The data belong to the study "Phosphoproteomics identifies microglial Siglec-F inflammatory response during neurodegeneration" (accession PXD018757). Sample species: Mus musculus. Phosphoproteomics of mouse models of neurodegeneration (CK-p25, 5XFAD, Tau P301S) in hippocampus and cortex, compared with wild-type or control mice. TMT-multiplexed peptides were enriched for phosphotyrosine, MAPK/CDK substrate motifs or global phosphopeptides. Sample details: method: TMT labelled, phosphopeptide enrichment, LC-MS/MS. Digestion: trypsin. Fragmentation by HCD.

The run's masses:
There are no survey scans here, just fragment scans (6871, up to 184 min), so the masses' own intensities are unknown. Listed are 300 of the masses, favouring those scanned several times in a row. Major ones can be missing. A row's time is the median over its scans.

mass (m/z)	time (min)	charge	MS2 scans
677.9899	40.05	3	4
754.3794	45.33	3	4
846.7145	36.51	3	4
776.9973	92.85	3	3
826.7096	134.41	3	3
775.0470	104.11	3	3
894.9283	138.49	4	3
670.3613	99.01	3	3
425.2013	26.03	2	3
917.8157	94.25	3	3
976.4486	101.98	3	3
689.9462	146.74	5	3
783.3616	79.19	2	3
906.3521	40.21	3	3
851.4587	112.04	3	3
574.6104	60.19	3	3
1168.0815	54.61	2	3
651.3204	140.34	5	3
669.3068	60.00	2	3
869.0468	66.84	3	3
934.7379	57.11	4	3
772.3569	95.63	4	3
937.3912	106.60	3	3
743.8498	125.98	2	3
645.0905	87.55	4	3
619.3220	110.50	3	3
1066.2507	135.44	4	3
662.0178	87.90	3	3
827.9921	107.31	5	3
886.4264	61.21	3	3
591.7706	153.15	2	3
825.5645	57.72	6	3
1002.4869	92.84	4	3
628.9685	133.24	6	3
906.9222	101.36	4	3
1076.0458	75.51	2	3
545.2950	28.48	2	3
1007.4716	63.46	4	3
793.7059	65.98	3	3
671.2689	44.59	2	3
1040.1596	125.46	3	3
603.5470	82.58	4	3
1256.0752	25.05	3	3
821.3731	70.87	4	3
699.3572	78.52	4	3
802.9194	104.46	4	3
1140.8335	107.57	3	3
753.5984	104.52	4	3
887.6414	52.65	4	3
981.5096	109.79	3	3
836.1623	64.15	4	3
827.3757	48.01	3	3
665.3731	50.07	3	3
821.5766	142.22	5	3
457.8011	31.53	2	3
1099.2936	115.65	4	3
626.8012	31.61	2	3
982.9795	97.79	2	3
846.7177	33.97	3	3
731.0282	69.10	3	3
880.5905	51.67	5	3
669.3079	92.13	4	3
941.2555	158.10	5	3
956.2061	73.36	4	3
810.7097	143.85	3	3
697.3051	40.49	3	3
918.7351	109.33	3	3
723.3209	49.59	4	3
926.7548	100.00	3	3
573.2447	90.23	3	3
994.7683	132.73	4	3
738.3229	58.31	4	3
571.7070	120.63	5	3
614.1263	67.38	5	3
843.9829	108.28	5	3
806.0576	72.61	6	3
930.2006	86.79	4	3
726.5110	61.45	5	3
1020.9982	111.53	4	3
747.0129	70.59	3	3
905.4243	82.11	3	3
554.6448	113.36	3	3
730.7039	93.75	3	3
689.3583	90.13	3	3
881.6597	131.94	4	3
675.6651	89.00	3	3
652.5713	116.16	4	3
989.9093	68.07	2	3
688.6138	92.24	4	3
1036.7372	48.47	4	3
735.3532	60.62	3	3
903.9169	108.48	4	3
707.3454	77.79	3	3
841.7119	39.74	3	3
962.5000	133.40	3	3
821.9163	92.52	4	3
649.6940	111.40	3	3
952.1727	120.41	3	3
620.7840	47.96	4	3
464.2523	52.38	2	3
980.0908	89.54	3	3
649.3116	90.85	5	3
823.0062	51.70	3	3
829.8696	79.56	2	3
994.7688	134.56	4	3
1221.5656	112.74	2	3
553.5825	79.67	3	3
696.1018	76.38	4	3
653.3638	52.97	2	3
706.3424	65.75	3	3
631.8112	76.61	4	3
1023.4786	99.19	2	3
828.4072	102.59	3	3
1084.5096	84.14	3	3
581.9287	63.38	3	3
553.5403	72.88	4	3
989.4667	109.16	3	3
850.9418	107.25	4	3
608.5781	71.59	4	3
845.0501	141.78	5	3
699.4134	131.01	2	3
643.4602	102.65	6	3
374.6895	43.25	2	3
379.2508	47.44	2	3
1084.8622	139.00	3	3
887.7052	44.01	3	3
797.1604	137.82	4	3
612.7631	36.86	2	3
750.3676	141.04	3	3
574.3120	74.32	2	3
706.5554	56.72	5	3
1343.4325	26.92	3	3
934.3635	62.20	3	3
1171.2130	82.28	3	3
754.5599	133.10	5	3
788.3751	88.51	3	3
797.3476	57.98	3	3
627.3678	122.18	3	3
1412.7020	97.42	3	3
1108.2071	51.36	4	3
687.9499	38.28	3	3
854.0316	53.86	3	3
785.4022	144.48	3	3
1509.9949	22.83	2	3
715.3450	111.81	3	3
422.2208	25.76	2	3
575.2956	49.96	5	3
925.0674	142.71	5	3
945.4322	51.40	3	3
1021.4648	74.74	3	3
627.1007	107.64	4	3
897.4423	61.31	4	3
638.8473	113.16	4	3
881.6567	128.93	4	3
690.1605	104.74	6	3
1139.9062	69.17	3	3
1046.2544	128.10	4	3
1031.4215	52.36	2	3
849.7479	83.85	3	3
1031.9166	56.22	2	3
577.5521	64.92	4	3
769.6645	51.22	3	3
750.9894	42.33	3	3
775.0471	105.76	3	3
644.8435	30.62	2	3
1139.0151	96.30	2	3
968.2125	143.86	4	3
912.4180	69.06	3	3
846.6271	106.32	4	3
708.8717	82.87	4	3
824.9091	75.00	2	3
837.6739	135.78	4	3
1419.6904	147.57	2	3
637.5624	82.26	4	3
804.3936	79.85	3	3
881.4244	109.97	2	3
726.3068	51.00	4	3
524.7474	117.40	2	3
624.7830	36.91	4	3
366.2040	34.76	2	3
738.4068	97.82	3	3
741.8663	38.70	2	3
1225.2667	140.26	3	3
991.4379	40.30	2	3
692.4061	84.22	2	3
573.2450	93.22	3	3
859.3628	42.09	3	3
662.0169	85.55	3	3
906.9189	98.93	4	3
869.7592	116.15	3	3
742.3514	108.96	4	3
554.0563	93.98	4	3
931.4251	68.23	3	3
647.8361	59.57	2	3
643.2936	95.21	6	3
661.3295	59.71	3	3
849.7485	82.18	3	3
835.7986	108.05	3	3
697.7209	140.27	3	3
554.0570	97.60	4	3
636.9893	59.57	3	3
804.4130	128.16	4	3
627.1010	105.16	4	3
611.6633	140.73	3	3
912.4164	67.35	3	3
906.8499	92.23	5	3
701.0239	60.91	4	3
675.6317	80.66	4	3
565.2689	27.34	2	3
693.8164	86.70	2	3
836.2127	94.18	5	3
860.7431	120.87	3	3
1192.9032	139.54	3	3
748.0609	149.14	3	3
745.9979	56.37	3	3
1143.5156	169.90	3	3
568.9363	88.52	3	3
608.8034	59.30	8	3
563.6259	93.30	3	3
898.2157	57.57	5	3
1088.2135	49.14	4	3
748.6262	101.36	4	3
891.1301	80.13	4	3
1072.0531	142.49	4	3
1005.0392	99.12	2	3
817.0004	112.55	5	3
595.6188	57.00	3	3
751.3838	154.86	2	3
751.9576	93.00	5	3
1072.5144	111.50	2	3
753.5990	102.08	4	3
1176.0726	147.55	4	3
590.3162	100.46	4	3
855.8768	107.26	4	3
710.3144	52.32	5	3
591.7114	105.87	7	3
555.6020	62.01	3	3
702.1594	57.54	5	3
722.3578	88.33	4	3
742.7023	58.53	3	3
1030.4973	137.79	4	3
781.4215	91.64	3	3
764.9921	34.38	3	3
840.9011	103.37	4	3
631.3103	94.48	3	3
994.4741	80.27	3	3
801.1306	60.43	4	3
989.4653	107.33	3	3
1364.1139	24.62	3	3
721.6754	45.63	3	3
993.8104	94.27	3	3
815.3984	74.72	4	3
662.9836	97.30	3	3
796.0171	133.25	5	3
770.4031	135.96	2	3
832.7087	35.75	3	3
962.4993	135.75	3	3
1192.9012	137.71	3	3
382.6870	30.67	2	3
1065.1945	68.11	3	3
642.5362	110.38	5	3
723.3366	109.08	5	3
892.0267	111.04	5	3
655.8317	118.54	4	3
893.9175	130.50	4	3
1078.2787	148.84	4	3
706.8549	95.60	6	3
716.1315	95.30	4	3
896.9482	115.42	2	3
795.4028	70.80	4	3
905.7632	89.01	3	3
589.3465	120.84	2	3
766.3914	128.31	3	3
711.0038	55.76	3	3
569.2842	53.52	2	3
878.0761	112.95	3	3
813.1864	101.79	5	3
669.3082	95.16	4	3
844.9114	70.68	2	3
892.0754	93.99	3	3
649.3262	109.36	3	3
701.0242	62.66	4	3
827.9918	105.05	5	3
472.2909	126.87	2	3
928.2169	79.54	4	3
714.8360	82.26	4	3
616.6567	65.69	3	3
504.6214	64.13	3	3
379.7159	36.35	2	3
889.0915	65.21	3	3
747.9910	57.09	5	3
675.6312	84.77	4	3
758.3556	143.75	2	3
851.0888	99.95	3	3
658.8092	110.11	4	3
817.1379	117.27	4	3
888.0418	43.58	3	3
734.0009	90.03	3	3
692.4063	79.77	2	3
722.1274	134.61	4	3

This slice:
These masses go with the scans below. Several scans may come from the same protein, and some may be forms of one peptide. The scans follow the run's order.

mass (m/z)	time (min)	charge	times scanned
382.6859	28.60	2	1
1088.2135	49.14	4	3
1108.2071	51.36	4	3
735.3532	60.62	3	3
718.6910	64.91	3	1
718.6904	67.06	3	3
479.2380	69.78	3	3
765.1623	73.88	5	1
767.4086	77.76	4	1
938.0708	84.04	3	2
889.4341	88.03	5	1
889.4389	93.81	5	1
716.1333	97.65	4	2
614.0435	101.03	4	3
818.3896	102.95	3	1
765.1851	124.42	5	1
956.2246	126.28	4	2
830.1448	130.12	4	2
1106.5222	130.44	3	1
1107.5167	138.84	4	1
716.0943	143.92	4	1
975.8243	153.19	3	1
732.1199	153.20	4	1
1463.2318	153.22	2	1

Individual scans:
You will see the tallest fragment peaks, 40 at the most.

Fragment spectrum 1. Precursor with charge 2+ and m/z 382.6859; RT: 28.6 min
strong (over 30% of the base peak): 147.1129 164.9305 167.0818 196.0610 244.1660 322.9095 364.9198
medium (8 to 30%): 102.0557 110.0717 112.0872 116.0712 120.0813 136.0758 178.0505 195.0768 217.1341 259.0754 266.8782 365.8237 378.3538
Proposed sequence: unknown

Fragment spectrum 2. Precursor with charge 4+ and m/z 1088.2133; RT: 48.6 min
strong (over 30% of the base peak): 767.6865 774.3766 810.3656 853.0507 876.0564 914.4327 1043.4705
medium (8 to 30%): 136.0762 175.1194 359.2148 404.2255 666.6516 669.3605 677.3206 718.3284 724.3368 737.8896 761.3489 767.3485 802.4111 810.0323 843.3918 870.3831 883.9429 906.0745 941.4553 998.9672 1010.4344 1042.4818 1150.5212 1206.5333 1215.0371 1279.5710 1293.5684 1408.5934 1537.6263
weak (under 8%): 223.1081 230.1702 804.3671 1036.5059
Proposed sequence: [TMT6plex]-EYGSQEGK[TMT6plex]HEYDDSSEEQSAEDSYEAS[Phospho]PGSETQR
Confidence: 99%
Next best: none close
Peak assignments: 136.0762 -> imm. Y, 175.1194 -> y1, 230.1702 -> cleaved tag, 359.2148 -> b1, 404.2255 -> y3, 669.3605 -> b8++, 677.3206 -> y6, 724.3368 -> b15+++, 737.8896 -> b9++, 767.3485 -> b16+++, 767.6865 -> b16+++ 13C, 774.3766 -> y7, 802.4111 -> b10++, 810.3656 -> b17+++, 843.3918 -> y8-H3PO4, 853.0507 -> b18+++, 883.9429 -> b11++, 914.4327 -> y9-H3PO4, 941.4553 -> b12++, 998.9672 -> b13++, 1042.4818 -> b14++, 1043.4705 -> y10-H3PO4, 1150.5212 -> b16++, 1206.5333 -> y11-H3PO4, 1215.0371 -> b17++, 1293.5684 -> y12-H3PO4, 1408.5934 -> y13-H3PO4

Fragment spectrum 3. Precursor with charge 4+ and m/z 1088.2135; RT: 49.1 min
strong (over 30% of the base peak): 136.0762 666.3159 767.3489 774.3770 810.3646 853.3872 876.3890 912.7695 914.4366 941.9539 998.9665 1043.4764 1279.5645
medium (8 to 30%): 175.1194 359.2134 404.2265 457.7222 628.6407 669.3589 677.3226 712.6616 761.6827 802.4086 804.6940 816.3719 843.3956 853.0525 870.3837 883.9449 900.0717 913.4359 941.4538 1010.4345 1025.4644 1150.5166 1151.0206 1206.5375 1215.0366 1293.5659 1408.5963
Same precursor as scan 2. The peaks in common include that scan's b16+++, b17++, b17+++, b18+++, y1, y3, y6 and y7.
Proposed sequence: [TMT6plex]-EYGSQEGK[TMT6plex]HEYDDSSEEQSAEDSYEAS[Phospho]PGSETQR
Confidence: 99%
Next best: none close
Peak assignments: 136.0762 -> imm. Y, 175.1194 -> y1, 359.2134 -> b1, 404.2265 -> y3, 457.7222 -> y9-H3PO4++, 666.3159 -> b13+++, 669.3589 -> b8++, 677.3226 -> y6, 767.3489 -> b16+++, 774.3770 -> y7, 802.4086 -> b10++, 810.3646 -> b17+++, 843.3956 -> y8-H3PO4, 853.0525 -> b18+++, 883.9449 -> b11++, 914.4366 -> y9-H3PO4, 941.4538 -> b12++, 941.9539 -> b12++ 13C, 998.9665 -> b13++, 1043.4764 -> y10-H3PO4, 1150.5166 -> b16++, 1151.0206 -> b16++ 13C, 1206.5375 -> y11-H3PO4, 1215.0366 -> b17++, 1293.5659 -> y12-H3PO4, 1408.5963 -> y13-H3PO4

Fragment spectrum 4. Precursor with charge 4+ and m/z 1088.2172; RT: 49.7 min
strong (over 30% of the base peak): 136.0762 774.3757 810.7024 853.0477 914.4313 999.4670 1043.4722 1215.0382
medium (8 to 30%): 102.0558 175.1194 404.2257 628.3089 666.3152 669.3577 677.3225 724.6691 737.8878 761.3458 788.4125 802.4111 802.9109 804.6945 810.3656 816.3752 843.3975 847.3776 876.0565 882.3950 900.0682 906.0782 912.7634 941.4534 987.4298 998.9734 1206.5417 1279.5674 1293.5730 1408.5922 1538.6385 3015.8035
Same precursor as scan 3. Shared peaks include that scan's b13+++, b17++, b17+++, b18+++, y1, y3, y6 and y7.
Proposed sequence: [TMT6plex]-EYGSQEGK[TMT6plex]HEYDDSSEEQSAEDSYEAS[Phospho]PGSETQR
Confidence: 99%
Next best: none close
Peak assignments: 102.0558 -> imm. E, 136.0762 -> imm. Y, 175.1194 -> y1, 404.2257 -> y3, 666.3152 -> b13+++, 669.3577 -> b8++, 677.3225 -> y6, 737.8878 -> b9++, 774.3757 -> y7, 802.4111 -> b10++, 802.9109 -> b10++ 13C, 810.3656 -> b17+++, 843.3975 -> y8-H3PO4, 853.0477 -> b18+++, 914.4313 -> y9-H3PO4, 941.4534 -> b12++, 998.9734 -> b13++, 1043.4722 -> y10-H3PO4, 1206.5417 -> y11-H3PO4, 1215.0382 -> b17++, 1293.5730 -> y12-H3PO4, 1408.5922 -> y13-H3PO4

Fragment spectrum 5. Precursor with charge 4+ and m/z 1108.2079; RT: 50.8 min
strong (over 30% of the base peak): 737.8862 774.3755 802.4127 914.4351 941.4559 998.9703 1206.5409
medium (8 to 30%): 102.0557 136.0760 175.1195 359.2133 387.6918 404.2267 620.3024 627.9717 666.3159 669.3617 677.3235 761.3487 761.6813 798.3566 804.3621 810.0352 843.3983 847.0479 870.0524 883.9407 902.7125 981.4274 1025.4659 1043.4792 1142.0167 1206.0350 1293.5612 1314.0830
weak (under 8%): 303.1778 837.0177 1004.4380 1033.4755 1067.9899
Proposed sequence: [TMT6plex]-EYGSQEGK[TMT6plex]HEYDDS[Phospho]SEEQSAEDSYEAS[Phospho]PGSETQR
Confidence: 45%
Next best: [TMT6plex]-EYGSQEGK[TMT6plex]HEYDDSS[Phospho]EEQSAEDSYEAS[Phospho]PGSETQR 25%; [TMT6plex]-EYGSQEGK[TMT6plex]HEYDDSSEEQS[Phospho]AEDSYEAS[Phospho]PGSETQR 20%
Peak assignments for the first candidate: 102.0557 -> imm. E, 136.0760 -> imm. Y, 175.1195 -> y1, 303.1778 -> y2, 359.2133 -> b1, 387.6918 -> y7++, 404.2267 -> y3, 620.3024 -> y5, 627.9717 -> b12+++, 666.3159 -> b13+++, 669.3617 -> b8++, 677.3235 -> y6, 737.8862 -> b9++, 774.3755 -> y7, 802.4127 -> b10++, 837.0177 -> b17+++, 843.3983 -> y8-H3PO4, 883.9407 -> b11++, 914.4351 -> y9-H3PO4, 941.4559 -> b12++, 998.9703 -> b13++, 1033.4755 -> b14-H3PO4++, 1043.4792 -> y10-H3PO4, 1206.0350 -> b17-H3PO4++, 1206.5409 -> y11-H3PO4, 1293.5612 -> y12-H3PO4

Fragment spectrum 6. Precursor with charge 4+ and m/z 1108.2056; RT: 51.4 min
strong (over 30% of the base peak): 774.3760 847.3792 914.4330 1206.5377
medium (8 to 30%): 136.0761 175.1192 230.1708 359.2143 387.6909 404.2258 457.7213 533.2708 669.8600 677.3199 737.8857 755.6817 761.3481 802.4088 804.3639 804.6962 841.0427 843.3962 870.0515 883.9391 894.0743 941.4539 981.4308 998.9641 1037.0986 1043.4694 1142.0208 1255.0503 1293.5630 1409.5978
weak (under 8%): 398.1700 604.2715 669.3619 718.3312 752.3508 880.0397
Proposed sequence: [TMT6plex]-EYGSQEGK[TMT6plex]HEYDDSSEEQS[Phospho]AEDSYEAS[Phospho]PGSETQR
Confidence: 35%
Next best: [TMT6plex]-EYGSQEGK[TMT6plex]HEYDDSS[Phospho]EEQSAEDSYEAS[Phospho]PGSETQR 35%; [TMT6plex]-EYGSQEGK[TMT6plex]HEYDDS[Phospho]SEEQSAEDSYEAS[Phospho]PGSETQR 20%; [TMT6plex]-EYGSQEGK[TMT6plex]HEYDDSSEEQSAEDS[Phospho]YEAS[Phospho]PGSETQR 5%
Peak assignments for the first candidate: 136.0761 -> imm. Y, 175.1192 -> y1, 230.1708 -> cleaved tag, 359.2143 -> b1, 387.6909 -> y7++, 404.2258 -> y3, 457.7213 -> y9-H3PO4++, 533.2708 -> y4, 669.3619 -> b8++, 669.8600 -> b8++ 13C, 677.3199 -> y6, 737.8857 -> b9++, 774.3760 -> y7, 802.4088 -> b10++, 843.3962 -> y8-H3PO4, 883.9391 -> b11++, 914.4330 -> y9-H3PO4, 941.4539 -> b12++, 998.9641 -> b13++, 1043.4694 -> y10-H3PO4, 1142.0208 -> b16-NH3++, 1206.5377 -> y11-H3PO4, 1293.5630 -> y12-H3PO4

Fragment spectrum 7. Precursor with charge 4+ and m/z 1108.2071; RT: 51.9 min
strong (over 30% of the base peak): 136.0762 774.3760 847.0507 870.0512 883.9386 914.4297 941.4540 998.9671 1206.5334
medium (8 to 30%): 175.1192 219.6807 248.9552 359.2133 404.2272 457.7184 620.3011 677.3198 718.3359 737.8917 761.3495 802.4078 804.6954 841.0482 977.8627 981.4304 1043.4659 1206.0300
Proposed sequence: [TMT6plex]-EYGSQEGK[TMT6plex]HEYDDSS[Phospho]EEQSAEDSYEAS[Phospho]PGSETQR
Confidence: 25%
Next best: [TMT6plex]-EYGSQEGK[TMT6plex]HEYDDSSEEQSAEDS[Phospho]YEAS[Phospho]PGSETQR 25%; [TMT6plex]-EYGSQEGK[TMT6plex]HEYDDSSEEQS[Phospho]AEDSYEAS[Phospho]PGSETQR 25%; [TMT6plex]-EYGSQEGK[TMT6plex]HEYDDS[Phospho]SEEQSAEDSYEAS[Phospho]PGSETQR 15%
Peak assignments for the first candidate: 136.0762 -> imm. Y, 175.1192 -> y1, 359.2133 -> b1, 404.2272 -> y3, 457.7184 -> y9-H3PO4++, 620.3011 -> y5, 677.3198 -> y6, 737.8917 -> b9++, 774.3760 -> y7, 802.4078 -> b10++, 883.9386 -> b11++, 914.4297 -> y9-H3PO4, 941.4540 -> b12++, 998.9671 -> b13++, 1043.4659 -> y10-H3PO4, 1206.0300 -> b17-H3PO4++, 1206.5334 -> y11-H3PO4

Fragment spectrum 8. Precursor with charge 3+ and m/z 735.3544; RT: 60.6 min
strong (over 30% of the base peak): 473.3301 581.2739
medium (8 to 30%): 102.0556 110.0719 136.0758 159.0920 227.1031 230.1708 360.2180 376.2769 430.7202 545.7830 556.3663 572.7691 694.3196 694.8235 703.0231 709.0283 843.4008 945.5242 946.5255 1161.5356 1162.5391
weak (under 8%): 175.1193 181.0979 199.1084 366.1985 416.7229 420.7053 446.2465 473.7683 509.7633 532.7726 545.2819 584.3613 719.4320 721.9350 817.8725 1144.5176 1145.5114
Proposed sequence: [TMT6plex]-SREEEWDPEYT[Phospho]PK[TMT6plex]
Confidence: 99%
Next best: none close
Peak assignments: 102.0556 -> imm. E, 136.0758 -> imm. Y, 159.0920 -> imm. W, 199.1084 -> int(PE-CO), 227.1031 -> int(PE), 230.1708 -> cleaved tag, 360.2180 -> y4-H3PO4++, 366.1985 -> b4++, 376.2769 -> y1, 430.7202 -> b5++, 473.3301 -> y2, 556.3663 -> y3-H3PO4, 581.2739 -> b7++, 694.3196 -> b9++, 694.8235 -> b9++ 13C, 719.4320 -> y4-H3PO4, 843.4008 -> b5-NH3, 945.5242 -> y6-H3PO4, 946.5255 -> y6-H3PO4 13C, 1144.5176 -> b7-NH3, 1161.5356 -> b7, 1162.5391 -> b7 13C

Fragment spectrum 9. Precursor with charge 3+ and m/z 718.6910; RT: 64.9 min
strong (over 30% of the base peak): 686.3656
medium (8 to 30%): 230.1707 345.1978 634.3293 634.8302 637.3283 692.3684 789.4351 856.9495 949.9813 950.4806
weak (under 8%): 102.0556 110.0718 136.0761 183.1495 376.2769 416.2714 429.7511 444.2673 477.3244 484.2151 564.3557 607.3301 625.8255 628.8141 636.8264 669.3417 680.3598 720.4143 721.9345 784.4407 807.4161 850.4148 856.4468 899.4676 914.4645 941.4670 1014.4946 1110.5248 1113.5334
Proposed sequence: [TMT6plex]-DVYLS[Phospho]PRDDGYSTK[TMT6plex]
Confidence: 99%
Next best: none close
Peak assignments: 136.0761 -> imm. Y, 230.1707 -> cleaved tag, 345.1978 -> b1, 376.2769 -> y1, 416.2714 -> a2, 444.2673 -> b2, 477.3244 -> y2, 484.2151 -> int(PRDD), 564.3557 -> y3, 607.3301 -> b3, 634.3293 -> y9++, 636.8264 -> b9-H3PO4++, 720.4143 -> b4, 784.4407 -> y5, 789.4351 -> b5-H3PO4, 856.4468 -> y13-H3PO4++, 899.4676 -> y6, 1014.4946 -> y7

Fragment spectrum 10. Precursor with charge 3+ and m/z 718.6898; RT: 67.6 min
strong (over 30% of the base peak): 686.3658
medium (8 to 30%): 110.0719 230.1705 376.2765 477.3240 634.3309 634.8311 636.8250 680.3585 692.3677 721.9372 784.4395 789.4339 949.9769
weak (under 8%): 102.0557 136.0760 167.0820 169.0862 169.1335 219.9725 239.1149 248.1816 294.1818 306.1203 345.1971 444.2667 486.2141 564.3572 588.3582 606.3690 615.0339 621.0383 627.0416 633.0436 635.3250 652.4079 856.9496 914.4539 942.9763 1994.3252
The same precursor as scan 9, but 3 min later. Shared peaks include scan 9's b1, b2, y1, y2, y3, y5 and y9++.
Proposed sequence: [TMT6plex]-DVYLS[Phospho]PRDDGYSTK[TMT6plex]
Confidence: 99%
Next best: none close
Peak assignments: 136.0760 -> imm. Y, 230.1705 -> cleaved tag, 345.1971 -> b1, 376.2765 -> y1, 444.2667 -> b2, 477.3240 -> y2, 564.3572 -> y3, 634.3309 -> y9++, 636.8250 -> b9-H3PO4++, 784.4395 -> y5, 789.4339 -> b5-H3PO4

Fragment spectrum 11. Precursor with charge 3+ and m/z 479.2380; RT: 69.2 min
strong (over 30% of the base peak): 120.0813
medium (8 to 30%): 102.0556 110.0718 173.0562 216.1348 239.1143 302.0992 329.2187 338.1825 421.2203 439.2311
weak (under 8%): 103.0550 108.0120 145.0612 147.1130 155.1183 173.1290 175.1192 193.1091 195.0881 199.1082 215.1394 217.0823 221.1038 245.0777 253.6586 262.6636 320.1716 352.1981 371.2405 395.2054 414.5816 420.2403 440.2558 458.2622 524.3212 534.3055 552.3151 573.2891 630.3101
Proposed sequence: [TMT6plex]-YITHESDDAR
Confidence: 20%
Next best: [TMT6plex]-NSSGPQSGWMR 10%
Peak assignments for the first candidate: 102.0556 -> imm. E, 110.0718 -> imm. H, 175.1192 -> y1

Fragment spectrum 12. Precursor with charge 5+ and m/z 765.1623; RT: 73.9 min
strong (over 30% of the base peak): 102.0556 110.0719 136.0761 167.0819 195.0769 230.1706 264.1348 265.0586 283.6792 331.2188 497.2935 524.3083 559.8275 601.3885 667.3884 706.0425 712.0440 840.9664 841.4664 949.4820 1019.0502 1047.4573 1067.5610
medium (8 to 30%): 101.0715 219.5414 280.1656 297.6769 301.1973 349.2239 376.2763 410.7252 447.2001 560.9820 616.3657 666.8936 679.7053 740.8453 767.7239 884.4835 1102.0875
Proposed sequence: [TMT6plex]-TPS[Phospho]PPEEPS[Phospho]PLPS[Phospho]PTASPNHTLAPASPAPVRPR
Confidence: 85%
Next best: none close
Peak assignments: 102.0556 -> imm. E, 110.0719 -> imm. H, 230.1706 -> cleaved tag, 331.2188 -> b1, 497.2935 -> b3-H3PO4, 524.3083 -> y10++, 559.8275 -> y11++, 560.9820 -> y16+++, 616.3657 -> y12++, 666.8936 -> y13++, 679.7053 -> y20+++, 767.7239 -> y22+++, 840.9664 -> y16++, 841.4664 -> y16++ 13C, 884.4835 -> y17++, 949.4820 -> b7-H3PO4, 1019.0502 -> y20++, 1047.4573 -> b7, 1102.0875 -> y22-H3PO4++

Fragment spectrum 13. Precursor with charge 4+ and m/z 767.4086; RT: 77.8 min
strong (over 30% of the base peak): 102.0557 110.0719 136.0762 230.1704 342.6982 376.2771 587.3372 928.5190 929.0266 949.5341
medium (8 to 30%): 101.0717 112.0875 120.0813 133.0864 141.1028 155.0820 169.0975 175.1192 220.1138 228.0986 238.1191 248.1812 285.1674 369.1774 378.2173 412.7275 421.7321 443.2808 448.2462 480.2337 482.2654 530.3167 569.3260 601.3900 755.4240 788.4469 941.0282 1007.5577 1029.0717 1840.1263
Proposed sequence: [TMT6plex]-AAASGPASASAPAAEILLT[Phospho]PAREERPPR
Confidence: 50%
Next best: [TMT6plex]-AAASGPAS[Phospho]ASAPAAEILLTPAREERPPR 10%
Peak assignments for the first candidate: 102.0557 -> imm. E, 112.0875 -> imm. R-NH3, 175.1192 -> y1, 230.1704 -> cleaved tag, 369.1774 -> int(PAAE), 443.2808 -> b3, 482.2654 -> int(PAAEI), 530.3167 -> b4, 569.3260 -> b5-H2O, 587.3372 -> b5, 755.4240 -> b7, 949.5341 -> y17-H3PO4++

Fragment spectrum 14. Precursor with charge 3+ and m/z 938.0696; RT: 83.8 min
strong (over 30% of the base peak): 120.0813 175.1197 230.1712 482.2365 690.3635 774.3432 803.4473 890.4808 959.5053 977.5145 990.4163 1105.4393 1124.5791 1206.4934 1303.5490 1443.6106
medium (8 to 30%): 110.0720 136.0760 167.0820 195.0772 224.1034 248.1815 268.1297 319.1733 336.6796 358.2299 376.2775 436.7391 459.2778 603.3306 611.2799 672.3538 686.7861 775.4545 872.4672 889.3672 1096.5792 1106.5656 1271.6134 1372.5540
Proposed sequence: [TMT6plex]-QTGSSLSSFM[Oxidation]AS[Phospho]PTDTDYEYGSR
Confidence: 99%
Next best: none close
Peak assignments: 120.0813 -> imm. F, 136.0760 -> imm. Y, 175.1197 -> y1, 230.1712 -> cleaved tag, 319.1733 -> y3, 358.2299 -> b1, 459.2778 -> b2, 482.2365 -> y4, 603.3306 -> b4, 611.2799 -> y5, 672.3538 -> b5-H2O, 686.7861 -> y12-H3PO4++, 690.3635 -> b5, 774.3432 -> y6, 775.4545 -> a6, 803.4473 -> b6, 872.4672 -> b7-H2O, 889.3672 -> y7, 890.4808 -> b7, 959.5053 -> b8-H2O, 977.5145 -> b8, 990.4163 -> y8, 1096.5792 -> a9, 1105.4393 -> y9, 1106.5656 -> b9-H2O, 1124.5791 -> b9, 1206.4934 -> y10, 1271.6134 -> b10, 1303.5490 -> y11, 1443.6106 -> y13-H3PO4

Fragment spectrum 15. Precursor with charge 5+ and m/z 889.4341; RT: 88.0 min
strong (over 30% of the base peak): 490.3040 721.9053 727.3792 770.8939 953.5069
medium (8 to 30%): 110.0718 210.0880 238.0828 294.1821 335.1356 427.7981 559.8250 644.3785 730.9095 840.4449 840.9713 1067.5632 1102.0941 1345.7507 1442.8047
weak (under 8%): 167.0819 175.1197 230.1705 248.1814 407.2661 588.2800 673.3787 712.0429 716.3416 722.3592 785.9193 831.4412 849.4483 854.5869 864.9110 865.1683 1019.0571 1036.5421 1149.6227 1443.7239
Proposed sequence: [TMT6plex]-IAK[TMT6plex]T[Phospho]PS[Phospho]PPEEPS[Phospho]PLPS[Phospho]PTASPNHTLAPASPAPVRPR
Confidence: 35%
Next best: [TMT6plex]-IAK[TMT6plex]T[Phospho]PS[Phospho]PPEEPS[Phospho]PLPSPTAS[Phospho]PNHTLAPASPAPVRPR 10%
Peak assignments for the first candidate: 110.0718 -> imm. H, 175.1197 -> y1, 230.1705 -> cleaved tag, 427.7981 -> b4-H3PO4++, 559.8250 -> y11++, 785.9193 -> b10-H3PO4++, 840.9713 -> y16++, 854.5869 -> b4-H3PO4, 1019.0571 -> y20++, 1102.0941 -> y22-H3PO4++

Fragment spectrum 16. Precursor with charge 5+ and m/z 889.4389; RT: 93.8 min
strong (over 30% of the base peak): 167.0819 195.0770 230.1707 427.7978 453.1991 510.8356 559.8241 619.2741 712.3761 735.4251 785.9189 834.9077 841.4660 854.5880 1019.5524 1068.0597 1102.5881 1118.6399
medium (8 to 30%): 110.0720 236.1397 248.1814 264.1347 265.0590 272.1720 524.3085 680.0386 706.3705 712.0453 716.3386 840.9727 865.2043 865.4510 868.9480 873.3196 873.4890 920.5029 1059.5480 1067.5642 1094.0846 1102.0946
Proposed sequence: [TMT6plex]-IAK[TMT6plex]T[Phospho]PS[Phospho]PPEEPS[Phospho]PLPSPTAS[Phospho]PNHTLAPASPAPVRPR
Confidence: 35%
Next best: [TMT6plex]-IAK[TMT6plex]T[Phospho]PS[Phospho]PPEEPS[Phospho]PLPS[Phospho]PTASPNHTLAPASPAPVRPR 25%; [TMT6plex]-IAK[TMT6plex]T[Phospho]PS[Phospho]PPEEPSPLPS[Phospho]PTAS[Phospho]PNHTLAPASPAPVRPR 15%
Peak assignments for the first candidate: 110.0720 -> imm. H, 230.1707 -> cleaved tag, 272.1720 -> y2, 427.7978 -> b4-H3PO4++, 453.1991 -> int(PPEE), 524.3085 -> y10++, 559.8241 -> y11++, 706.3705 -> y20+++, 735.4251 -> y14++, 785.9189 -> b10-H3PO4++, 834.9077 -> b10++, 840.9727 -> y16++, 854.5880 -> b4-H3PO4, 1102.0946 -> y22-H3PO4++, 1118.6399 -> y11

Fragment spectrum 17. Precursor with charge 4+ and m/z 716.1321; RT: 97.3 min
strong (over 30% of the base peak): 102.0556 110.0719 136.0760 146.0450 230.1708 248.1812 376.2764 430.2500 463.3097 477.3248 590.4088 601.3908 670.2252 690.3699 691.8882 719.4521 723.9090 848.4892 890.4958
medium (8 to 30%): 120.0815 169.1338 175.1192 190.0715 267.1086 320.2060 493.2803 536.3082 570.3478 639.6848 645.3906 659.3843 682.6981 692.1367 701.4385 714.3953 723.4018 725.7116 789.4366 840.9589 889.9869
Proposed sequence: [TMT6plex]-AEPYVAS[Phospho]EYK[TMT6plex]TVHEELTK[TMT6plex]
Confidence: 55%
Next best: [TMT6plex]-AEPYVASEYK[TMT6plex]T[Phospho]VHEELTK[TMT6plex] 25%; [TMT6plex]-AEPYVASEY[Phospho]K[TMT6plex]TVHEELTK[TMT6plex] 15%
Peak assignments for the first candidate: 102.0556 -> imm. E, 110.0719 -> imm. H, 136.0760 -> imm. Y, 230.1708 -> cleaved tag, 376.2764 -> y1, 430.2500 -> b2, 477.3248 -> y2, 493.2803 -> y6++, 590.4088 -> y3, 690.3699 -> b4, 701.4385 -> y4-H2O, 719.4521 -> y4, 789.4366 -> b5, 848.4892 -> y5, 889.9869 -> b12-H3PO4++, 890.4958 -> b12-H3PO4++ 13C

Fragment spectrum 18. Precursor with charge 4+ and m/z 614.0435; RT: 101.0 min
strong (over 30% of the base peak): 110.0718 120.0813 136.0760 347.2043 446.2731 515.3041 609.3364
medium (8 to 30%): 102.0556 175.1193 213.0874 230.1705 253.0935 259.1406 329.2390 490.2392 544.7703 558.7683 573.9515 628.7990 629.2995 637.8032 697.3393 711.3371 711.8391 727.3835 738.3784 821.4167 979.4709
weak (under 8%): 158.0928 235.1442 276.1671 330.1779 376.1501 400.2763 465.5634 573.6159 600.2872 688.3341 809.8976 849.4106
Proposed sequence: [TMT6plex]-VADPDHDHTGFLT[Phospho]EYVATR
Confidence: 98%
Next best: none close
Peak assignments: 102.0556 -> imm. E, 110.0718 -> imm. H, 120.0813 -> imm. F, 136.0760 -> imm. Y, 158.0928 -> y1-NH3, 175.1193 -> y1, 213.0874 -> int(DP), 230.1705 -> cleaved tag, 253.0935 -> int(DH), 259.1406 -> y2-NH3, 276.1671 -> y2, 329.2390 -> b1, 330.1779 -> y3-NH3, 347.2043 -> y3, 400.2763 -> b2, 446.2731 -> y4, 490.2392 -> b7++, 515.3041 -> b3, 558.7683 -> b8++, 600.2872 -> b9-H2O++, 609.3364 -> y5, 628.7990 -> b10-H2O++, 629.2995 -> b10-H2O++ 13C, 637.8032 -> b10++, 711.3371 -> b11++, 711.8391 -> b11++ 13C, 727.3835 -> b5, 738.3784 -> y6, 821.4167 -> y7-H3PO4, 979.4709 -> b7

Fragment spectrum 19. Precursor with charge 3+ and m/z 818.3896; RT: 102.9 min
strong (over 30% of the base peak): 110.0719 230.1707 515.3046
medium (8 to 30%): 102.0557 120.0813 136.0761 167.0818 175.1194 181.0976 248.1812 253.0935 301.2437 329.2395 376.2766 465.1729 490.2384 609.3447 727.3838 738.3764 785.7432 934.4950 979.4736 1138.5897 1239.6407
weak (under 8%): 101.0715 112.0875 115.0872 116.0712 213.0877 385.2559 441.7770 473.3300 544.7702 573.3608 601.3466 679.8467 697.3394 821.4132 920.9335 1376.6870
The same neutral mass as scan 18, in a different charge state, but 2 min later. Recurring here: that scan's b1, b3, b5, b7, b7++, y1 and y6.
Proposed sequence: [TMT6plex]-VADPDHDHTGFLT[Phospho]EYVATR
Confidence: 98%
Next best: none close
Peak assignments: 102.0557 -> imm. E, 110.0719 -> imm. H, 112.0875 -> imm. R-NH3, 120.0813 -> imm. F, 136.0761 -> imm. Y, 175.1194 -> y1, 213.0877 -> int(DP), 230.1707 -> cleaved tag, 253.0935 -> int(DH), 301.2437 -> a1, 329.2395 -> b1, 465.1729 -> int(DPDH), 490.2384 -> b7++, 515.3046 -> b3, 727.3838 -> b5, 738.3764 -> y6, 821.4132 -> y7-H3PO4, 920.9335 -> y16-H3PO4++, 934.4950 -> y8-H3PO4, 979.4736 -> b7, 1138.5897 -> y10-H3PO4, 1239.6407 -> y11-H3PO4, 1376.6870 -> y12-H3PO4

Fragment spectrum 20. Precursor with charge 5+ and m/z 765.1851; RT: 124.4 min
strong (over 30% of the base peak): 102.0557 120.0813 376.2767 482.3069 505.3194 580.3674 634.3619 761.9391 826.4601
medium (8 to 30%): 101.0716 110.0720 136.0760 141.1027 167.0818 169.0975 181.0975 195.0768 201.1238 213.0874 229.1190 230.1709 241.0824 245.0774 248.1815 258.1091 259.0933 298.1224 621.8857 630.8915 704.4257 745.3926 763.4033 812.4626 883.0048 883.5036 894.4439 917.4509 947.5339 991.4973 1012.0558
Proposed sequence: [TMT6plex]-FK[TMT6plex]TQPVTFDEIQEVEEEGVS[Phospho]PMEEEK[TMT6plex]
Confidence: 99%
Next best: none close
Peak assignments: 101.0716 -> imm. Q, 102.0557 -> imm. E, 120.0813 -> imm. F, 201.1238 -> int(VT), 229.1190 -> int(EV), 230.1709 -> cleaved tag, 241.0824 -> int(EE-H2O), 245.0774 -> int(DE), 258.1091 -> int(QE), 259.0933 -> int(EE), 376.2767 -> y1, 482.3069 -> b4++, 505.3194 -> y2, 580.3674 -> b6++, 621.8857 -> b7-H2O++, 630.8915 -> b7++, 634.3619 -> y3, 704.4257 -> b8++, 745.3926 -> y4-H2O, 761.9391 -> b9++, 763.4033 -> y4, 826.4601 -> b10++, 883.0048 -> b11++, 883.5036 -> b11++ 13C, 894.4439 -> y5, 991.4973 -> y6

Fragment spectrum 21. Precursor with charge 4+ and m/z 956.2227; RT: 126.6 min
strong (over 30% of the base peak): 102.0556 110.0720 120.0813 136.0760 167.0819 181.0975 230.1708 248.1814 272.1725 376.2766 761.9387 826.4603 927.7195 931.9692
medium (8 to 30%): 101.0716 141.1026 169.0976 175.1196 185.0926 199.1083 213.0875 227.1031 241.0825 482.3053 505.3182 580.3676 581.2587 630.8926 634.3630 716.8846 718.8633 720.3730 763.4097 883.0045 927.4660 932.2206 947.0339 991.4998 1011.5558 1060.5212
Same neutral mass as scan 20, at another charge, but 2 min later. Recurring here: scan 20's b9++, b10++, b11++, y1, y2, y3, y4 and y6.
Proposed sequence: [TMT6plex]-FK[TMT6plex]TQPVTFDEIQEVEEEGVS[Phospho]PMEEEK[TMT6plex]
Confidence: 99%
Next best: none close
Peak assignments: 101.0716 -> imm. Q, 102.0556 -> imm. E, 120.0813 -> imm. F, 230.1708 -> cleaved tag, 376.2766 -> y1, 482.3053 -> b4++, 505.3182 -> y2, 580.3676 -> b6++, 630.8926 -> b7++, 634.3630 -> y3, 761.9387 -> b9++, 763.4097 -> y4, 826.4603 -> b10++, 883.0045 -> b11++, 947.0339 -> b12++, 991.4998 -> y6, 1011.5558 -> b13++, 1060.5212 -> y7-H3PO4

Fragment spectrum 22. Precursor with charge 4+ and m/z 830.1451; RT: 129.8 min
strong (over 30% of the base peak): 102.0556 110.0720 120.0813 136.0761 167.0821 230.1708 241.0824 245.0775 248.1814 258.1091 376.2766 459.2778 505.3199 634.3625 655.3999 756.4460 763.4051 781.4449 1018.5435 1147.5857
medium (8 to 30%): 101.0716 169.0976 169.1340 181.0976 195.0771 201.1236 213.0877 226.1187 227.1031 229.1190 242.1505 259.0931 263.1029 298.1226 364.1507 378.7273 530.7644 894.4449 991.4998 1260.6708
Relative to scan 21, this peptide measures about 504.31 Da lighter. Shared peaks include scan 21's y1, y2, y3, y4 and y6.
Proposed sequence: [TMT6plex]-TQPVTFDEIQEVEEEGVS[Phospho]PMEEEK[TMT6plex]
Confidence: 99%
Next best: none close
Peak assignments: 101.0716 -> imm. Q, 102.0556 -> imm. E, 120.0813 -> imm. F, 201.1236 -> int(VT), 226.1187 -> int(QP), 229.1190 -> int(EV), 230.1708 -> cleaved tag, 241.0824 -> int(EE-H2O), 242.1505 -> int(IQ), 245.0775 -> int(DE), 258.1091 -> int(QE), 259.0931 -> int(EE), 263.1029 -> int(FD), 364.1507 -> int(TFD), 376.2766 -> y1, 459.2778 -> b2, 505.3199 -> y2, 530.7644 -> y7-H3PO4++, 634.3625 -> y3, 655.3999 -> b4, 756.4460 -> b5, 763.4051 -> y4, 894.4449 -> y5, 991.4998 -> y6, 1018.5435 -> b7, 1147.5857 -> b8, 1260.6708 -> b9

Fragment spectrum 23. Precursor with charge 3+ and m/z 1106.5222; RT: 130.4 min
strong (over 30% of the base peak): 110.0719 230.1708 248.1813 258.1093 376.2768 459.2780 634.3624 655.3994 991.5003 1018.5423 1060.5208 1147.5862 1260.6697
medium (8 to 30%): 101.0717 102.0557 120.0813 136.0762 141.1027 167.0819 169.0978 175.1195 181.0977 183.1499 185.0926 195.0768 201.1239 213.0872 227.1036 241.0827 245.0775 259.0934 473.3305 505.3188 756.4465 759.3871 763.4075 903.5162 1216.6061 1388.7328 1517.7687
Same neutral mass as scan 22, in a different charge state. Shared peaks include that scan's b7, b8, b9, y1, y2, y3, y4 and y6.
Proposed sequence: [TMT6plex]-TQPVTFDEIQEVEEEGVS[Phospho]PMEEEK[TMT6plex]
Confidence: 99%
Next best: none close
Peak assignments: 101.0717 -> imm. Q, 102.0557 -> imm. E, 120.0813 -> imm. F, 201.1239 -> int(VT), 230.1708 -> cleaved tag, 241.0827 -> int(EE-H2O), 245.0775 -> int(DE), 258.1093 -> int(QE), 259.0934 -> int(EE), 376.2768 -> y1, 459.2780 -> b2, 505.3188 -> y2, 634.3624 -> y3, 655.3994 -> b4, 756.4465 -> b5, 763.4075 -> y4, 903.5162 -> b6, 991.5003 -> y6, 1018.5423 -> b7, 1060.5208 -> y7-H3PO4, 1147.5862 -> b8, 1216.6061 -> y9-H3PO4, 1260.6697 -> b9, 1388.7328 -> b10, 1517.7687 -> b11

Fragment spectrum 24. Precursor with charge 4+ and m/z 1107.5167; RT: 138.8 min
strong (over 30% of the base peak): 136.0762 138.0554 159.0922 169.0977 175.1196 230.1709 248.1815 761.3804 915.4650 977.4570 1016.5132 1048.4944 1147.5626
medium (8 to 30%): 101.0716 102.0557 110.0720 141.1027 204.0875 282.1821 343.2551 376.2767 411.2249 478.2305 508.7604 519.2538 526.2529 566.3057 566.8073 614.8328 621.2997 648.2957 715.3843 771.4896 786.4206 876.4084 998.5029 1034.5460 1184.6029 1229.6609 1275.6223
Proposed sequence: [TMT6plex]-IEENAETPALEDSLSS[Phospho]PLESQQQC[Carbamidomethyl]WQVATDIENTER
Confidence: 50%
Next best: [TMT6plex]-IEENAETPALEDS[Phospho]LSSPLESQQQC[Carbamidomethyl]WQVATDIENTER 15%; [TMT6plex]-IEENAETPALEDSLSSPLES[Phospho]QQQC[Carbamidomethyl]WQVATDIENTER 10%; [TMT6plex]-IEENAETPALEDSLS[Phospho]SPLESQQQC[Carbamidomethyl]WQVATDIENTER 10%
Peak assignments for the first candidate: 101.0716 -> imm. Q, 102.0557 -> imm. E, 141.1027 -> int(PA-CO), 159.0922 -> imm. W, 169.0977 -> int(PA), 175.1196 -> y1, 230.1709 -> cleaved tag, 282.1821 -> int(PAL), 343.2551 -> b1, 411.2249 -> int(PALE), 519.2538 -> y4, 526.2529 -> int(PALED), 648.2957 -> y5, 715.3843 -> b4, 761.3804 -> y6, 786.4206 -> b5, 876.4084 -> y7, 915.4650 -> b6, 977.4570 -> y8, 998.5029 -> b7-H2O, 1016.5132 -> b7, 1048.4944 -> y9, 1147.5626 -> y10, 1184.6029 -> b9, 1275.6223 -> y11

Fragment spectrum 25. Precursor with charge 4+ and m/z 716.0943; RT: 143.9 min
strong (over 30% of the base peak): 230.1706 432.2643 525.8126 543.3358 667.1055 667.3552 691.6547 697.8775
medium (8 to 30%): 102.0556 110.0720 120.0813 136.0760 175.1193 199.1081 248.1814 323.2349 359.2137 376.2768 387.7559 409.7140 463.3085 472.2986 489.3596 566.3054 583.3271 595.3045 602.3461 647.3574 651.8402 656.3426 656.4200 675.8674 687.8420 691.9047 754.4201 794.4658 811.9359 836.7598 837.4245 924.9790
Proposed sequence: no confident match

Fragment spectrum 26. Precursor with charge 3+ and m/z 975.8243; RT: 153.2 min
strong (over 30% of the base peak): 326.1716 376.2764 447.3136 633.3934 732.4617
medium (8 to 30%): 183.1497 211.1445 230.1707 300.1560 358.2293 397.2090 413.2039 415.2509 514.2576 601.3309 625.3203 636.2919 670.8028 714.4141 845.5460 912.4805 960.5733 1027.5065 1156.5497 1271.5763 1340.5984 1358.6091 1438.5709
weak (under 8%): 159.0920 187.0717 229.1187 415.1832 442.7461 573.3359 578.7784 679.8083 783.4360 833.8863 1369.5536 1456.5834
Proposed sequence: [TMT6plex]-GAGWLS[Phospho]EDEDSPLDALDLVWAK[TMT6plex]
Confidence: 99%
Next best: none close
Peak assignments: 159.0920 -> imm. W, 183.1497 -> int(PL-CO), 187.0717 -> int(DA), 211.1445 -> int(PL), 229.1187 -> int(LD), 230.1707 -> cleaved tag, 300.1560 -> int(LDA), 326.1716 -> int(PLD), 358.2293 -> b2, 376.2764 -> y1, 397.2090 -> int(PLDA), 413.2039 -> int(DSPL), 415.1832 -> int(DALD), 415.2509 -> b3, 447.3136 -> y2, 573.3359 -> a4, 601.3309 -> b4, 625.3203 -> int(PLDALD), 633.3934 -> y3, 714.4141 -> b5, 732.4617 -> y4, 783.4360 -> b6-H3PO4, 845.5460 -> y5, 912.4805 -> b7-H3PO4, 960.5733 -> y6, 1027.5065 -> b8-H3PO4, 1156.5497 -> b9-H3PO4, 1271.5763 -> b10-H3PO4, 1358.6091 -> b11-H3PO4, 1369.5536 -> b10, 1438.5709 -> b11-H2O, 1456.5834 -> b11

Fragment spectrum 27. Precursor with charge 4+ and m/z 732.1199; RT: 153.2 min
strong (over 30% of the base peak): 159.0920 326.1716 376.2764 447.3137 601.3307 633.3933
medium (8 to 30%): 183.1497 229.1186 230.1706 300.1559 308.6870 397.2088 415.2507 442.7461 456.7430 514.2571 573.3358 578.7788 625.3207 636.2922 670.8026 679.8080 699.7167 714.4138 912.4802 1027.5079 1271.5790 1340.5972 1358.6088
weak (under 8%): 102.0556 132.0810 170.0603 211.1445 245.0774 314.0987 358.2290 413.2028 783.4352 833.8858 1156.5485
The same neutral mass as scan 26, in a different charge state and at about the same time. The peaks in common include scan 26's b2, b3, b4, b5, y1, y2 and y3.
Proposed sequence: [TMT6plex]-GAGWLS[Phospho]EDEDSPLDALDLVWAK[TMT6plex]
Confidence: 99%
Next best: none close
Peak assignments: 102.0556 -> imm. E, 159.0920 -> imm. W, 183.1497 -> int(PL-CO), 211.1445 -> int(PL), 229.1186 -> int(LD), 230.1706 -> cleaved tag, 245.0774 -> int(ED), 300.1559 -> int(LDA), 308.6870 -> y3-NH3++, 326.1716 -> int(PLD), 358.2290 -> b2, 376.2764 -> y1, 397.2088 -> int(PLDA), 413.2028 -> int(DSPL), 415.2507 -> b3, 447.3137 -> y2, 573.3358 -> a4, 601.3307 -> b4, 625.3207 -> int(PLDALD), 633.3933 -> y3, 714.4138 -> b5, 783.4352 -> b6-H3PO4, 912.4802 -> b7-H3PO4, 1027.5079 -> b8-H3PO4, 1156.5485 -> b9-H3PO4, 1271.5790 -> b10-H3PO4, 1358.6088 -> b11-H3PO4

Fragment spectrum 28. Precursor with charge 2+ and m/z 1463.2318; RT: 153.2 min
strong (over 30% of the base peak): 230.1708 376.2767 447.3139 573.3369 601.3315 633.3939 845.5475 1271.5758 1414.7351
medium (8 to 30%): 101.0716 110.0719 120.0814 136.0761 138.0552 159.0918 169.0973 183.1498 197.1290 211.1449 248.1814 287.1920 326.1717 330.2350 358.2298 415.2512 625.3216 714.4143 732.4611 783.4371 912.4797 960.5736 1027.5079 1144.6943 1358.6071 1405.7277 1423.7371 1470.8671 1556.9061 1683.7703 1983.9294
Same neutral mass as scan 27, at another charge and at about the same time. The peaks in common include that scan's b2, b3, b4, b5, y1, y2 and y3.
Proposed sequence: [TMT6plex]-GAGWLS[Phospho]EDEDSPLDALDLVWAK[TMT6plex]
Confidence: 99%
Next best: none close
Peak assignments: 159.0918 -> imm. W, 183.1498 -> int(PL-CO), 211.1449 -> int(PL), 230.1708 -> cleaved tag, 287.1920 -> b1, 326.1717 -> int(PLD), 330.2350 -> a2, 358.2298 -> b2, 376.2767 -> y1, 415.2512 -> b3, 447.3139 -> y2, 573.3369 -> a4, 601.3315 -> b4, 625.3216 -> int(PLDALD), 633.3939 -> y3, 714.4143 -> b5, 732.4611 -> y4, 783.4371 -> b6-H3PO4, 845.5475 -> y5, 912.4797 -> b7-H3PO4, 960.5736 -> y6, 1027.5079 -> b8-H3PO4, 1144.6943 -> y8, 1271.5758 -> b10-H3PO4, 1358.6071 -> b11-H3PO4, 1556.9061 -> y12, 1683.7703 -> b14-H3PO4

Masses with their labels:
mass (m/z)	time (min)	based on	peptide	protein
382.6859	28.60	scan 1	not assigned	-
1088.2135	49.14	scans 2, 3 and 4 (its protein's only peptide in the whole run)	[TMT6plex]-EYGSQEGK[TMT6plex]HEYDDSSEEQSAEDSYEAS[Phospho]PGSETQR	Rbm10 (rests on one peptide)
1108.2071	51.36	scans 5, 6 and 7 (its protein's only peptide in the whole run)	[TMT6plex]-EYGSQEGK[TMT6plex]HEYDDS[Phospho]SEEQSAEDSYEAS[Phospho]PGSETQR (site uncertain)	Rbm10 (rests on one peptide)
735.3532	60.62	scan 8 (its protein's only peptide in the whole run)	[TMT6plex]-SREEEWDPEYT[Phospho]PK[TMT6plex]	Thrap3 (rests on one peptide)
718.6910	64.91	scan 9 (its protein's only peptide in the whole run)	[TMT6plex]-DVYLS[Phospho]PRDDGYSTK[TMT6plex]	Rbmxl1 (or a close relative) (rests on one peptide)
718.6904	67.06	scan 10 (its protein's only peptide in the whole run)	[TMT6plex]-DVYLS[Phospho]PRDDGYSTK[TMT6plex]	Rbmxl1 (or a close relative) (rests on one peptide)
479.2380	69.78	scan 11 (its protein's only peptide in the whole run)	[TMT6plex]-YITHESDDAR (only a guess)	Prkd3 (or a close relative), if the peptide is right (rests on one peptide)
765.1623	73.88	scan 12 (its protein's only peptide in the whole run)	[TMT6plex]-TPS[Phospho]PPEEPS[Phospho]PLPS[Phospho]PTASPNHTLAPASPAPVRPR	Amph (rests on one peptide)
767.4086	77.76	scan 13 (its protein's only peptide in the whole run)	[TMT6plex]-AAASGPASASAPAAEILLT[Phospho]PAREERPPR (only a guess)	Itm2c, if the peptide is right (rests on one peptide)
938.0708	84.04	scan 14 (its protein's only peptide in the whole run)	[TMT6plex]-QTGSSLSSFM[Oxidation]AS[Phospho]PTDTDYEYGSR	Tmem198 (rests on one peptide)
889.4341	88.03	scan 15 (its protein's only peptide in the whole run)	[TMT6plex]-IAK[TMT6plex]T[Phospho]PS[Phospho]PPEEPS[Phospho]PLPS[Phospho]PTASPNHTLAPASPAPVRPR (only a guess)	Amph, if the peptide is right (rests on one peptide)
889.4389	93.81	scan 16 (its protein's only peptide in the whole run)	[TMT6plex]-IAK[TMT6plex]T[Phospho]PS[Phospho]PPEEPS[Phospho]PLPSPTAS[Phospho]PNHTLAPASPAPVRPR (only a guess)	Amph, if the peptide is right (rests on one peptide)
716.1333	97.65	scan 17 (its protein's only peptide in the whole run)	[TMT6plex]-AEPYVAS[Phospho]EYK[TMT6plex]TVHEELTK[TMT6plex] (site uncertain)	Dock9 (rests on one peptide)
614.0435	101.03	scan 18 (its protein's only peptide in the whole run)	[TMT6plex]-VADPDHDHTGFLT[Phospho]EYVATR	Mapk1 (rests on one peptide)
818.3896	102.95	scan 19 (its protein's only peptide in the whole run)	[TMT6plex]-VADPDHDHTGFLT[Phospho]EYVATR	Mapk1 (rests on one peptide)
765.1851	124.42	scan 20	[TMT6plex]-FK[TMT6plex]TQPVTFDEIQEVEEEGVS[Phospho]PMEEEK[TMT6plex]	Ag2
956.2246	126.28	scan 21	[TMT6plex]-FK[TMT6plex]TQPVTFDEIQEVEEEGVS[Phospho]PMEEEK[TMT6plex]	Ag2
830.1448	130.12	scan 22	[TMT6plex]-TQPVTFDEIQEVEEEGVS[Phospho]PMEEEK[TMT6plex]	Ag2
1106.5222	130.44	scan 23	[TMT6plex]-TQPVTFDEIQEVEEEGVS[Phospho]PMEEEK[TMT6plex]	Ag2
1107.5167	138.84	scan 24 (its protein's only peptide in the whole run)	[TMT6plex]-IEENAETPALEDSLSS[Phospho]PLESQQQC[Carbamidomethyl]WQVATDIENTER (site uncertain)	Rgs7bp (rests on one peptide)
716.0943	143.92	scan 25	not assigned	-
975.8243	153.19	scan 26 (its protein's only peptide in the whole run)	[TMT6plex]-GAGWLS[Phospho]EDEDSPLDALDLVWAK[TMT6plex]	Brpf1 (rests on one peptide)
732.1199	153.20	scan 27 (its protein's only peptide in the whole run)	[TMT6plex]-GAGWLS[Phospho]EDEDSPLDALDLVWAK[TMT6plex]	Brpf1 (rests on one peptide)
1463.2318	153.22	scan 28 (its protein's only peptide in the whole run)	[TMT6plex]-GAGWLS[Phospho]EDEDSPLDALDLVWAK[TMT6plex]	Brpf1 (rests on one peptide)

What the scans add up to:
- Scans 20, 21, 22 and 23: 2 peptides of Uncharacterized protein C11orf96 homolog (Ag2, Q3UPL5). These scans cover residues 177-202 of its 246 residues.